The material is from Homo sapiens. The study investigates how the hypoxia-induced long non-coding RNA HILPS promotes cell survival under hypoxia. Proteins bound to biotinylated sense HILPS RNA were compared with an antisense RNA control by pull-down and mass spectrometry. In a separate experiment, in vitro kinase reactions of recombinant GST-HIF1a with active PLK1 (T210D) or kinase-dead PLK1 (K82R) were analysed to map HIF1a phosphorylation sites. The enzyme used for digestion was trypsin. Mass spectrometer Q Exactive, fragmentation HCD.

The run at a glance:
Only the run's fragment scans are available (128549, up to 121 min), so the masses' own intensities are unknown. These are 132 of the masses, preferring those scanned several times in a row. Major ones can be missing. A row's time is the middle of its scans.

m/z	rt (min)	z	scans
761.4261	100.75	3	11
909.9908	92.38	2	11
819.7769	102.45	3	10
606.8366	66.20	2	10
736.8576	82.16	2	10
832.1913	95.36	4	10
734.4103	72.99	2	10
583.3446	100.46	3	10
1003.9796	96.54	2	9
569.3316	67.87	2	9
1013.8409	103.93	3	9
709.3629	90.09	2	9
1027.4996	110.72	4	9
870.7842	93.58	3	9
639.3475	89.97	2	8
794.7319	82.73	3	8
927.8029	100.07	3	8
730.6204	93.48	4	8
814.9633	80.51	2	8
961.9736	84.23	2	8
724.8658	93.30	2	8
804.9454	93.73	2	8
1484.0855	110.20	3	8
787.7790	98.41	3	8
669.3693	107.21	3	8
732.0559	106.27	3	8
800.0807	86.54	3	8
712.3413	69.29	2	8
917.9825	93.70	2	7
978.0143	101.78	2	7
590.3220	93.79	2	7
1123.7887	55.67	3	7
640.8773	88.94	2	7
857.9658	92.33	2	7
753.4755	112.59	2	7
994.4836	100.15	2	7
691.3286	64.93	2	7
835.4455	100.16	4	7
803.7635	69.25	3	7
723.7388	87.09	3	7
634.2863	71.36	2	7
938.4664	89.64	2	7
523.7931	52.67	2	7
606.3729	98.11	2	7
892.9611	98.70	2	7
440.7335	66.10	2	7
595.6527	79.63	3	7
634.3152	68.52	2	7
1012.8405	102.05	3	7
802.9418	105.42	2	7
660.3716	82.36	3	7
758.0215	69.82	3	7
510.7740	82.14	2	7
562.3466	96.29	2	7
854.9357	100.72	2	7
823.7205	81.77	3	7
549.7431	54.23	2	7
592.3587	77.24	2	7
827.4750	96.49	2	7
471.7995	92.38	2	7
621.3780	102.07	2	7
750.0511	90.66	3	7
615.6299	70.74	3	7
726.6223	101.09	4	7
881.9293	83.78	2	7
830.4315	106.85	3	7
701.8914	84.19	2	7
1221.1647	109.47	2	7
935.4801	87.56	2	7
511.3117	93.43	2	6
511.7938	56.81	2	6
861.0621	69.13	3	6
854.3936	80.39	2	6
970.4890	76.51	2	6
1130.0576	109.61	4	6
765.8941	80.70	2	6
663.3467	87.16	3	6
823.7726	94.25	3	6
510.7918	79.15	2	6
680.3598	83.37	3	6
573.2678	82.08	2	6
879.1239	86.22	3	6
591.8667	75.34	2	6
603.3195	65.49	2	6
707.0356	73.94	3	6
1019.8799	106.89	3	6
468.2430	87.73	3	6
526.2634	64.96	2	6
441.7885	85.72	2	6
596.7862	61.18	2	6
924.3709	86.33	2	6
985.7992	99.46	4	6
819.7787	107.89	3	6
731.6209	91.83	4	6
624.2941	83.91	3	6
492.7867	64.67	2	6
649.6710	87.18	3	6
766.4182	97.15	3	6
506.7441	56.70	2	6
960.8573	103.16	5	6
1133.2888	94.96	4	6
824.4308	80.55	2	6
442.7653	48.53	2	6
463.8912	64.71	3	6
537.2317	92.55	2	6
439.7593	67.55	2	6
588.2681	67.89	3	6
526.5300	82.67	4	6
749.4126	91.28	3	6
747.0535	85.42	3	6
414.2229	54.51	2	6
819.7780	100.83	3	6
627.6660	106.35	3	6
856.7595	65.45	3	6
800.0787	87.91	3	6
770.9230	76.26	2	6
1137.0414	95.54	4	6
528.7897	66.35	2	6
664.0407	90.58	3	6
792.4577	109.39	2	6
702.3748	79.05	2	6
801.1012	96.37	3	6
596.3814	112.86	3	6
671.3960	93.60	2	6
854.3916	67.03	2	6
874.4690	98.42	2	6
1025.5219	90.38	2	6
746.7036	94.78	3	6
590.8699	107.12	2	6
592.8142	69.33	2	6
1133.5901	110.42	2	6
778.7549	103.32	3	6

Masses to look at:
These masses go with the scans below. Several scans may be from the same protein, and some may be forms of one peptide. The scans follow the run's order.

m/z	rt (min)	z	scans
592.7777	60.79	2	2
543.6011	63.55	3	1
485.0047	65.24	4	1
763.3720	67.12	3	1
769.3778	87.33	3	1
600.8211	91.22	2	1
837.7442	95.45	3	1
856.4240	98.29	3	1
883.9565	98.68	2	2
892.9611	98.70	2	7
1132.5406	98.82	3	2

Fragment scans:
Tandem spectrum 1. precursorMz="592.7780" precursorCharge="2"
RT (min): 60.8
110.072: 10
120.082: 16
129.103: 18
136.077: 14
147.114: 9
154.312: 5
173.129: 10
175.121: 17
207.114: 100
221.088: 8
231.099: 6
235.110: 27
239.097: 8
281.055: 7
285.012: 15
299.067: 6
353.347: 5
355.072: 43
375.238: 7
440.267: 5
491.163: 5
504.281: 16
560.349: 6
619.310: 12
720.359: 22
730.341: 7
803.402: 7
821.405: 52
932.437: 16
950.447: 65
Peak assignments: 175.121 y1; 375.238 y3; 504.281 y4; 619.310 y5; 720.359 y6; 821.405 y7; 950.447 y8; 235.110 b2; 803.402 y7-H2O; 932.437 y8-H2O; 207.114 a2; 231.099 internal-ET; 120.082 imm. F
Assignment: SFETTDESLR (confidence 0.99)
Protein: Heterogeneous nuclear ribonucleoprotein A1 (HNRNPA1, P09651) (or a close relative)

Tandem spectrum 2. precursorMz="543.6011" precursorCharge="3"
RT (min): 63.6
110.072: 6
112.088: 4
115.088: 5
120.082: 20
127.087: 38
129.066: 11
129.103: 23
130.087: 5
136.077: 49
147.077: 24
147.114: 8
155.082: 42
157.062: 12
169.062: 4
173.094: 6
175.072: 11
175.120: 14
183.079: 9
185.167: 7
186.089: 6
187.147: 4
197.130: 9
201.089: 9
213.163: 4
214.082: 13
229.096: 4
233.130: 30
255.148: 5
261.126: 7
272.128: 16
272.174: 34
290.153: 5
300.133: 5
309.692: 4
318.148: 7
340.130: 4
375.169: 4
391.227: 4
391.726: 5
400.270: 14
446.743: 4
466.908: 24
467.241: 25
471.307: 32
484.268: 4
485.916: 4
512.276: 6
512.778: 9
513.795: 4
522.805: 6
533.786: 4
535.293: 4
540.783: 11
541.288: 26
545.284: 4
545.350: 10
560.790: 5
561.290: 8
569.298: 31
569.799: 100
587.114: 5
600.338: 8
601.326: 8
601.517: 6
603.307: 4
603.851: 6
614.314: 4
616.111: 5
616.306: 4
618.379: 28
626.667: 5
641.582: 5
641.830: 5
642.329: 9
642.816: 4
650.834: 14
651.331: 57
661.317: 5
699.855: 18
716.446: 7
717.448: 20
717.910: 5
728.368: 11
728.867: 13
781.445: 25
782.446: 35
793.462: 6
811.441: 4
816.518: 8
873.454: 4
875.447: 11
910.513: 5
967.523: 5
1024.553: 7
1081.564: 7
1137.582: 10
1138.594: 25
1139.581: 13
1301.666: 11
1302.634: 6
Peak assignments: 175.120 y1; 272.174 y2; 400.270 y3; 471.307 y4; 618.379 y5; 309.692 y5^2+; 781.445 y6; 391.227 y6^2+; 512.276 y9^2+; 540.783 y10^2+; 1137.582 y11; 569.298 y11^2+; 650.834 y12^2+; 175.072 b2; 255.148 y2-NH3; 446.743 y7-NH3^2+; 560.790 y11-NH3^2+; 157.062 b2-H2O; 214.082 b3-H2O; 147.077 a2; 229.096 internal-GGGG; 300.133 internal-GGGQ; 318.148 internal-GPY; 375.169 internal-GPYG; 112.088 imm. R-NH3; 120.082 imm. F; 136.077 imm. Y
Assignment: SSGPYGGGGQYFAKPR (confidence 0.99)
Protein: Heterogeneous nuclear ribonucleoprotein A1 (HNRNPA1, P09651)

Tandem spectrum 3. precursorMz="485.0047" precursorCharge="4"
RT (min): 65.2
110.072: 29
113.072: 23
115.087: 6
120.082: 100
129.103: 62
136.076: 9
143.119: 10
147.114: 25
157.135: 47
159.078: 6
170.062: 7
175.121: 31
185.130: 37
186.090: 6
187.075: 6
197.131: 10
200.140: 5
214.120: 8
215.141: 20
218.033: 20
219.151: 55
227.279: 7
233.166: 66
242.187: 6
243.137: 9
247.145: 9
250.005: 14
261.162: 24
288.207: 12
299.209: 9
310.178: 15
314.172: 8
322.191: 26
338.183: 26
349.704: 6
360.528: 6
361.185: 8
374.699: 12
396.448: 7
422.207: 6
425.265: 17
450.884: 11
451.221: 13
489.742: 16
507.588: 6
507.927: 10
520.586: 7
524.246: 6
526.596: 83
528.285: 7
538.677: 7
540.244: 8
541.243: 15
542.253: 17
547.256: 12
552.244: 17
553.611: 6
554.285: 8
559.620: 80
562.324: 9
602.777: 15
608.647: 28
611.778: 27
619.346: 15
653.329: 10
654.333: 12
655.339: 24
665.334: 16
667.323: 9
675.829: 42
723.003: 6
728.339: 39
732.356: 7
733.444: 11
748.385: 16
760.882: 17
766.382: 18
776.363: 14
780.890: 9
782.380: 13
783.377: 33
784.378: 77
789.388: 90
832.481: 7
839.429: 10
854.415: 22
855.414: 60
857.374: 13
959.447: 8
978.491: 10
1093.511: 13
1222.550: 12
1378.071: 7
Peak assignments: 175.121 y1; 288.207 y2; 425.265 y3; 619.346 y4; 310.178 y4^2+; 748.385 y5; 374.699 y5^2+; 978.491 y7; 489.742 y7^2+; 1093.511 y8; 547.256 y8^2+; 1222.550 y9; 611.778 y9^2+; 675.829 y10^2+; 450.884 y10^3+; 732.356 y11^2+; 760.882 y12^2+; 507.588 y12^3+; 789.388 y13^2+; 526.596 y13^3+; 559.620 y14^3+; 608.647 y15^3+; 261.162 b2; 602.777 y9-H2O^2+; 667.323 y10-NH3^2+; 780.890 y13-NH3^2+; 233.166 a2; 214.120 internal-VGG; 219.151 internal-FV-CO; 242.187 internal-IK; 247.145 internal-FV; 299.209 internal-GIK; 110.072 imm. H; 120.082 imm. F; 451.221 y10^3+ M+1; 507.927 y12^3+ M+1
Assignment: IFVGGIKEDTEEH(cam)HLR (confidence 0.45); alternatively LFVGGIKEDTEEH(cam)HLR (confidence 0.45)
Protein: Heterogeneous nuclear ribonucleoprotein A1 (HNRNPA1, P09651) (or a close relative)

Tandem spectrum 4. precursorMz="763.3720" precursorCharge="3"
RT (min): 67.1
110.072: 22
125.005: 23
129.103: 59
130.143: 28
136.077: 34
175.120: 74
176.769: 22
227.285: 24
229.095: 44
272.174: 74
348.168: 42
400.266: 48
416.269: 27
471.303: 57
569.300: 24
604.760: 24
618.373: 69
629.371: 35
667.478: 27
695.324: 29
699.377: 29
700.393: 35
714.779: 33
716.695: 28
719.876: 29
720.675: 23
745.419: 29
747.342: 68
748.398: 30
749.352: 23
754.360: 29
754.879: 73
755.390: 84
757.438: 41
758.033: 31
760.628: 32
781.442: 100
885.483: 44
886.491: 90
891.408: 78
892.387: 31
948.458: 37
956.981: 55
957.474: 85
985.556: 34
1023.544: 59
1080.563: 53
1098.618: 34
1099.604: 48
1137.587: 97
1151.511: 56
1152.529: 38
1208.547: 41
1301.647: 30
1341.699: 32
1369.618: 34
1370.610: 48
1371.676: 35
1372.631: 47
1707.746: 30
Relative to scan 2, the neutral mass is about 659.31 Da heavier. Shared peaks include scan 2's y1, y2, y3, y4, y5, y6, y11 and y11^2+.
Peak assignments: 175.120 y1; 272.174 y2; 400.266 y3; 471.303 y4; 618.373 y5; 781.442 y6; 1023.544 y9; 1080.563 y10; 1137.587 y11; 569.300 y11^2+; 956.981 y19^2+; 229.095 b3; 747.342 b8; 891.408 b10; 1151.511 b12; 1208.547 b13; 948.458 y19-NH3^2+; 136.077 imm. Y; 957.474 y19^2+ M+1
Assignment: GGNFGGR(me)SSGPYGGGGQYFAKPR (confidence 0.80)
Protein: Heterogeneous nuclear ribonucleoprotein A1 (HNRNPA1, P09651), if the peptide is right

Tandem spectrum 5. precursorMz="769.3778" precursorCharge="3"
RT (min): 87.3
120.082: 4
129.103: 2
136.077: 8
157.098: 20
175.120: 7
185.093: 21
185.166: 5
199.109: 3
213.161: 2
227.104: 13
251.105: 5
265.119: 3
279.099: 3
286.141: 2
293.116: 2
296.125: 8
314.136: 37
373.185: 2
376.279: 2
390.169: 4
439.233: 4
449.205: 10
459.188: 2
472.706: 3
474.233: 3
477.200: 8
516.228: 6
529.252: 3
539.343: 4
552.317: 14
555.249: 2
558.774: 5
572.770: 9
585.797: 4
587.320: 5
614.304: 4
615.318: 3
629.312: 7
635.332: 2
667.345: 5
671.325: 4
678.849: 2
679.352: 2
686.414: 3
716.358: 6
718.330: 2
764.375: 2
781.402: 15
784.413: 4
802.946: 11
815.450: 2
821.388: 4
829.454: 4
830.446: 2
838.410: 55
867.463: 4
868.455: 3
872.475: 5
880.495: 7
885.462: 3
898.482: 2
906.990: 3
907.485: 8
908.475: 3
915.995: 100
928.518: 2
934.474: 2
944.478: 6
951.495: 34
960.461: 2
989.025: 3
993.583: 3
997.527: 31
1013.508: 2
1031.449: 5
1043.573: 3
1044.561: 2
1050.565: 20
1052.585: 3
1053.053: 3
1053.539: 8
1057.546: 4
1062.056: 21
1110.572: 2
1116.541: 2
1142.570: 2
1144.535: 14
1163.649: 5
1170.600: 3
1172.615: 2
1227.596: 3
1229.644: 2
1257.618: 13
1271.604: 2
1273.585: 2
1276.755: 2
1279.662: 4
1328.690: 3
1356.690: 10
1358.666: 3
Peak assignments: 175.120 y1; 821.388 y6; 934.474 y7; 279.099 b2; 1031.449 b8; 516.228 b8^2+; 1144.535 b9; 572.770 b9^2+; 1273.585 b10; 373.185 y3-H2O; 867.463 y14-H2O^2+; 251.105 a2; 1116.541 a9; 120.082 imm. F; 136.077 imm. Y
Assignment: DYFEQYGKIEVIE(cam)IMTDR (confidence 0.30)
Protein: Heterogeneous nuclear ribonucleoprotein A1 (HNRNPA1, P09651) (or a close relative), if the peptide is right

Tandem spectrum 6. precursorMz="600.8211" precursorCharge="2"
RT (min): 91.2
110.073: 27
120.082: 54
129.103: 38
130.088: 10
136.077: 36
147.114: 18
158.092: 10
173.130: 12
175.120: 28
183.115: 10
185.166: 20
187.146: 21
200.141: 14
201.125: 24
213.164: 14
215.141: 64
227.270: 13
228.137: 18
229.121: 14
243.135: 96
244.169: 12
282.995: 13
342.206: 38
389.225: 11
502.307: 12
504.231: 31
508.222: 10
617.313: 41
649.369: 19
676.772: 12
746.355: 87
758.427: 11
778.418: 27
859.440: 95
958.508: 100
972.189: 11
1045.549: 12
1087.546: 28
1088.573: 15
Peak assignments: 175.120 y1; 504.231 y4; 617.313 y5; 746.355 y6; 859.440 y7; 958.508 y8; 1087.546 y9; 243.135 b2; 342.206 b3; 158.092 y1-NH3; 215.141 a2; 201.125 internal-EV-CO; 229.121 internal-EV
Assignment: IEVIEIMTD(-h2o)R (confidence 0.60); alternatively IEVIEIMT(-h2o)DR (confidence 0.30)
Protein: Heterogeneous nuclear ribonucleoprotein A1 (HNRNPA1, P09651) (or a close relative)

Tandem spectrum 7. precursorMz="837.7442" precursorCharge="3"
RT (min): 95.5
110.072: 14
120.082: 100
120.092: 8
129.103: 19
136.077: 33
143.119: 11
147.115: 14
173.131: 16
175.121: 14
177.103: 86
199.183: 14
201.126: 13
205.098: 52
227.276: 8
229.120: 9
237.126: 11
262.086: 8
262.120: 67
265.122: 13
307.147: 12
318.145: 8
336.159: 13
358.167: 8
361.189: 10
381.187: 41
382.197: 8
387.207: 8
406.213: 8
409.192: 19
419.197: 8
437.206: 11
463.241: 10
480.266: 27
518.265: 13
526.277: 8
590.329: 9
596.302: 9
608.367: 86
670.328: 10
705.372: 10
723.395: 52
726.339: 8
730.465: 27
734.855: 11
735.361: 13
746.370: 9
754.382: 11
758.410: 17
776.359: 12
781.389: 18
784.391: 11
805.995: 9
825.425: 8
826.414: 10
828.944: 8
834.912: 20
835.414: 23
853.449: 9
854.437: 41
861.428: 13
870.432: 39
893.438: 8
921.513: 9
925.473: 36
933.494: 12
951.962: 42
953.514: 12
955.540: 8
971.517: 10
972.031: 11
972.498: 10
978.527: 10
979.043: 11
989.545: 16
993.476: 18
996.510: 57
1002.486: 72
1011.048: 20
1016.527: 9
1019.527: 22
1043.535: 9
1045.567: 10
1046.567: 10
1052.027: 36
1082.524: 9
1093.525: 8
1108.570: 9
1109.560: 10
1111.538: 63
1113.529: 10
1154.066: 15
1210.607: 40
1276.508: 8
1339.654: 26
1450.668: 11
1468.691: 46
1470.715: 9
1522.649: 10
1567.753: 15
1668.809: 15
Peak assignments: 147.115 y1; 608.367 y5; 723.395 y6; 854.437 y7; 925.473 y8; 463.241 y8^2+; 996.510 y9; 1111.538 y10; 1210.607 y11; 1339.654 y12; 670.328 y12^2+; 1468.691 y13; 734.855 y13^2+; 1567.753 y14; 784.391 y14^2+; 1668.809 y15; 834.912 y15^2+; 870.432 y16^2+; 951.962 y17^2+; 1002.486 y18^2+; 1052.027 y19^2+; 1154.066 y21^2+; 205.098 b2; 262.120 b3; 409.192 b4; 1043.535 b10; 129.103 y1-H2O; 1093.525 y10-H2O; 726.339 y13-NH3^2+; 861.428 y16-H2O^2+; 993.476 y18-H2O^2+; 177.103 a2; 173.131 internal-VT-CO; 201.126 internal-VT; 229.120 internal-VE; 237.126 internal-TY-CO; 265.122 internal-TY; 318.145 internal-TYA-H2O; 336.159 internal-TYA; 437.206 internal-TYAT; 110.072 imm. H; 120.082 imm. F; 136.077 imm. Y; 735.361 y13^2+ M+1; 835.414 y15^2+ M+1
Assignment: GFGFVTYATVEEVDAAMN(deam)ARPHK (confidence 0.99)
Protein: Heterogeneous nuclear ribonucleoprotein A1 (HNRNPA1, P09651) (or a close relative)

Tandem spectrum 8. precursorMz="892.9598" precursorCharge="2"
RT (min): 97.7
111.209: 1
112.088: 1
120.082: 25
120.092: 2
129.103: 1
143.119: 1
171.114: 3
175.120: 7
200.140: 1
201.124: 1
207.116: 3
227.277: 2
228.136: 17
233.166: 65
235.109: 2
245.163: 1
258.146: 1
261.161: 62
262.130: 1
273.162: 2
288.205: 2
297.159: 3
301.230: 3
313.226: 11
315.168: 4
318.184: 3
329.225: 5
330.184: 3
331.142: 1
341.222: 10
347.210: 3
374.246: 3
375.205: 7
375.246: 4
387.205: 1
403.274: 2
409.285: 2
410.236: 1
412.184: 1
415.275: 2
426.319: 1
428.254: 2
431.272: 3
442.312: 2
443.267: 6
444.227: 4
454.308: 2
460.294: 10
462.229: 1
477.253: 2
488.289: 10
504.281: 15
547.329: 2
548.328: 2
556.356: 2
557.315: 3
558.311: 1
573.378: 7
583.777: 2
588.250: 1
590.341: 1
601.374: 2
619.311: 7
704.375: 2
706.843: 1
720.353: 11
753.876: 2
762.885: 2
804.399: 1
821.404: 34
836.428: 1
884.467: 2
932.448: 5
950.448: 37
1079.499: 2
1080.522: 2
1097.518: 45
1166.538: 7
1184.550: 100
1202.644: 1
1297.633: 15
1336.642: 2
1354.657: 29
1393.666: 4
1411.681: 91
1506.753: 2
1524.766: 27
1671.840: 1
Against scan 1, this peptide measures about 600.36 Da heavier. The peaks in common include that scan's y1, y4, y5, y6, y7 and y8.
Peak assignments: 175.120 y1; 288.205 y2; 504.281 y4; 619.311 y5; 720.353 y6; 821.404 y7; 950.448 y8; 1097.518 y9; 1184.550 y10; 1297.633 y11; 1354.657 y12; 1411.681 y13; 1524.766 y14; 762.885 y14^2+; 1671.840 y15; 836.428 y15^2+; 261.161 b2; 374.246 b3; 431.272 b4; 488.289 b5; 601.374 b6; 1079.499 y9-H2O; 1166.538 y10-H2O; 583.777 y10-H2O^2+; 1336.642 y12-H2O; 1393.666 y13-H2O; 1506.753 y14-H2O; 753.876 y14-H2O^2+; 233.166 a2; 403.274 a4; 460.294 a5; 573.378 a6; 143.119 internal-IG-CO; 171.114 internal-IG; 201.124 internal-LS; 207.116 internal-SF-CO; 228.136 internal-IGG; 235.109 internal-SF; 258.146 internal-GLS; 315.168 internal-GGLS; 318.184 internal-FIG; 341.222 internal-IGGL; 375.205 internal-FIGG; 112.088 imm. R-NH3; 120.082 imm. F
Assignment: LFIGGLSFETTDESLR (confidence 0.99)
Protein: Heterogeneous nuclear ribonucleoprotein A1 (HNRNPA1, P09651) (or a close relative)

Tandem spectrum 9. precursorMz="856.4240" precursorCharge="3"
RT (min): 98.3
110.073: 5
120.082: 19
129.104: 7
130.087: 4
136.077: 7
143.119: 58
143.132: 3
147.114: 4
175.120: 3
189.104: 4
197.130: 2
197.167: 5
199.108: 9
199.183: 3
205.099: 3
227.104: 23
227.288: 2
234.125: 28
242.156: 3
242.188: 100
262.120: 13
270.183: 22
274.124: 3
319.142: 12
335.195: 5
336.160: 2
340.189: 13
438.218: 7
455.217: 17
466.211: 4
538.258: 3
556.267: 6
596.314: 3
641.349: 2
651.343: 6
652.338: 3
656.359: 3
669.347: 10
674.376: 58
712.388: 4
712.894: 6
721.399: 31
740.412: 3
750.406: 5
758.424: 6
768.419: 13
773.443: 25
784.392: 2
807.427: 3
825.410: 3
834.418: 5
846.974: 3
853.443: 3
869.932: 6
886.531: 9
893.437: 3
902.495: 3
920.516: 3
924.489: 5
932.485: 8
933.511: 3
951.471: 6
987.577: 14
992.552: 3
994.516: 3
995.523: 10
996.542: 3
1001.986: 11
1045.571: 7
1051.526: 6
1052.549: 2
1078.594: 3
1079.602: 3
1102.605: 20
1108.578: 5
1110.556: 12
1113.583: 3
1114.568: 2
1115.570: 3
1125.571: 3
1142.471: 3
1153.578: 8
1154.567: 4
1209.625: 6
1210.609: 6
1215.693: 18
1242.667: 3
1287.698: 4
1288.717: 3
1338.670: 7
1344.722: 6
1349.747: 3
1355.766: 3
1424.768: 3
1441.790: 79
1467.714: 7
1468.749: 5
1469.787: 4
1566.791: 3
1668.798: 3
Peak assignments: 147.114 y1; 853.443 y7; 924.489 y8; 995.523 y9; 1110.556 y10; 1209.625 y11; 1338.670 y12; 1467.714 y13; 1566.791 y14; 834.418 y15^2+; 869.932 y16^2+; 951.471 y17^2+; 1001.986 y18^2+; 1051.526 y19^2+; 1153.578 y21^2+; 262.120 b2; 319.142 b3; 466.211 b4; 129.104 y1-H2O; 130.087 y1-NH3; 596.314 y11-H2O^2+; 825.410 y15-H2O^2+; 234.125 a2; 438.218 a4; 274.124 internal-AAM; 336.160 internal-TYA; 110.073 imm. H; 120.082 imm. F; 136.077 imm. Y
Assignment: (cam)-GFGFVTYATVEEVDAAMNARPHK (confidence 0.65)
Protein: Heterogeneous nuclear ribonucleoprotein A1 (HNRNPA1, P09651) (or a close relative), if the peptide is right

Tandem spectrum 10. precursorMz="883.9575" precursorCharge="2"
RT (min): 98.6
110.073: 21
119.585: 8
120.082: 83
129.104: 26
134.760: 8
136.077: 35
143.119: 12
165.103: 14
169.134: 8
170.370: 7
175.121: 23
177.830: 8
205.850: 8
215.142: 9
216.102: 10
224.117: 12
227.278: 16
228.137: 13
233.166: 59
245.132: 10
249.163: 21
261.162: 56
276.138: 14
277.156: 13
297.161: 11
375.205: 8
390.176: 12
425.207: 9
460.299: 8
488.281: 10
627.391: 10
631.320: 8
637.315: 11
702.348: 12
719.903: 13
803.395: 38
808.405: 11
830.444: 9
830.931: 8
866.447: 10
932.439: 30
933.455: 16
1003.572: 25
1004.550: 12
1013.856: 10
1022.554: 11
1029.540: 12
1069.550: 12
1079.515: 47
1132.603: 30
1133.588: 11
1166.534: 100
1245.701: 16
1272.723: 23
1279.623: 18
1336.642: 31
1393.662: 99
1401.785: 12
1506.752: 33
Peak assignments: 175.121 y1; 702.348 y6; 803.395 y7; 932.439 y8; 1079.515 y9; 1166.534 y10; 1279.623 y11; 1336.642 y12; 1393.662 y13; 1506.752 y14; 261.162 b2; 488.281 b5; 631.320 y11-H2O^2+; 233.166 a2; 228.137 internal-IGG; 375.205 internal-FIGG; 120.082 imm. F
Assignment: LFIGGLSFETTD(-h2o)ESLR (confidence 0.40); alternatively LFIGGLSFETT(-h2o)DESLR (confidence 0.20); alternatively LFIGGLSFETTDES(-h2o)LR (confidence 0.15); alternatively LFIGGLSFETTDE(-h2o)SLR (confidence 0.10)
Protein: Heterogeneous nuclear ribonucleoprotein A1 (HNRNPA1, P09651) (or a close relative)

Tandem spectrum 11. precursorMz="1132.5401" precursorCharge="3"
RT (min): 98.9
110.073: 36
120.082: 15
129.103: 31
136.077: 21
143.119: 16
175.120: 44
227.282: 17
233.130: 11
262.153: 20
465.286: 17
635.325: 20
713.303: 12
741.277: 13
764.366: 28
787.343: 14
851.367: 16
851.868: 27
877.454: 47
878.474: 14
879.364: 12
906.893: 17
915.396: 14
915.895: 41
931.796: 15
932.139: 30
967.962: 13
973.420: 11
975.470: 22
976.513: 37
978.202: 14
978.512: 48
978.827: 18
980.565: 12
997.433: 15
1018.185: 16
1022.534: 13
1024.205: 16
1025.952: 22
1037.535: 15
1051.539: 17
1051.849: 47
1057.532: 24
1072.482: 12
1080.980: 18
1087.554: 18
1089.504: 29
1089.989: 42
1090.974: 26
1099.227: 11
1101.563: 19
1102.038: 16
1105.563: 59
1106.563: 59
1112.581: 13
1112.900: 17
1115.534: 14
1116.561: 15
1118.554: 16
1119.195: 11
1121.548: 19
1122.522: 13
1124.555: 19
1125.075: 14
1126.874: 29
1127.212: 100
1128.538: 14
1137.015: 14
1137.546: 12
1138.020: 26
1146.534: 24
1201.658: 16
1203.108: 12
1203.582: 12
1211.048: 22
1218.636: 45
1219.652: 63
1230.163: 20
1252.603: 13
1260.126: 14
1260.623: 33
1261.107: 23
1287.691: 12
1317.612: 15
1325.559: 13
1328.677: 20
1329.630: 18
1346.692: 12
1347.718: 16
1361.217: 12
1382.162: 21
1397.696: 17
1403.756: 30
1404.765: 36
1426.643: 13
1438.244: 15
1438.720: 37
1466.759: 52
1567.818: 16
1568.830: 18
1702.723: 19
Peak assignments: 175.120 y1; 635.325 y5; 764.366 y6; 877.454 y7; 976.513 y8; 1105.563 y9; 1218.636 y10; 1403.756 y12; 1203.108 y19^2+; 741.277 b6; 713.303 b11^2+; 851.367 b13^2+; 915.396 b14^2+; 1089.504 b17^2+; 1087.554 y9-H2O; 973.420 b8-H2O; 906.893 b14-NH3^2+; 1080.980 b17-NH3^2+; 1137.015 b18-H2O^2+; 1126.874 precursor-NH3^3+; 110.073 imm. H; 120.082 imm. F; 136.077 imm. Y; 851.868 b13^2+ M+1; 1106.563 y9 M+1; 1127.212 precursor-NH3^3+ M+1; 1404.765 y12 M+1
Assignment: EDTEEHHLRDYFEQYGKIEVIEIMTDR (confidence 0.99)
Protein: Heterogeneous nuclear ribonucleoprotein A1 (HNRNPA1, P09651) (or a close relative)

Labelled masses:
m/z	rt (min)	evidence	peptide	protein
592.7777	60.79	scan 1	SFETTDESLR	HNRNPA1 (or a close relative)
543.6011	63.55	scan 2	SSGPYGGGGQYFAKPR	HNRNPA1
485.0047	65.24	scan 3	IFVGGIKEDTEEH(cam)HLR (I or L uncertain)	HNRNPA1 (or a close relative)
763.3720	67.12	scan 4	GGNFGGR(me)SSGPYGGGGQYFAKPR (uncertain)	HNRNPA1, if the peptide is right
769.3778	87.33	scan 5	DYFEQYGKIEVIE(cam)IMTDR (only a guess)	HNRNPA1 (or a close relative), if the peptide is right
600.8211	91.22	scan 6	IEVIEIMTD(-h2o)R (site uncertain)	HNRNPA1 (or a close relative)
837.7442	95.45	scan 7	GFGFVTYATVEEVDAAMN(deam)ARPHK	HNRNPA1 (or a close relative)
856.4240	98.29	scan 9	(cam)-GFGFVTYATVEEVDAAMNARPHK (uncertain)	HNRNPA1 (or a close relative), if the peptide is right
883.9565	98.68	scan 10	LFIGGLSFETTD(-h2o)ESLR (site uncertain)	HNRNPA1 (or a close relative)
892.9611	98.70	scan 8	LFIGGLSFETTDESLR	HNRNPA1 (or a close relative)
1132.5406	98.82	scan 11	EDTEEHHLRDYFEQYGKIEVIEIMTDR	HNRNPA1 (or a close relative)

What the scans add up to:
- Scans 1, 2, 3, 6, 7, 8, 10 and 11: 7 peptides of Heterogeneous nuclear ribonucleoprotein A1 (HNRNPA1, P09651). These scans cover residues 16-31, 56-78, 107-140 and 337-352 of its 372 residues. 6 of the peptides could also come from a close relative. Scans 4, 5 and 9 may belong here too.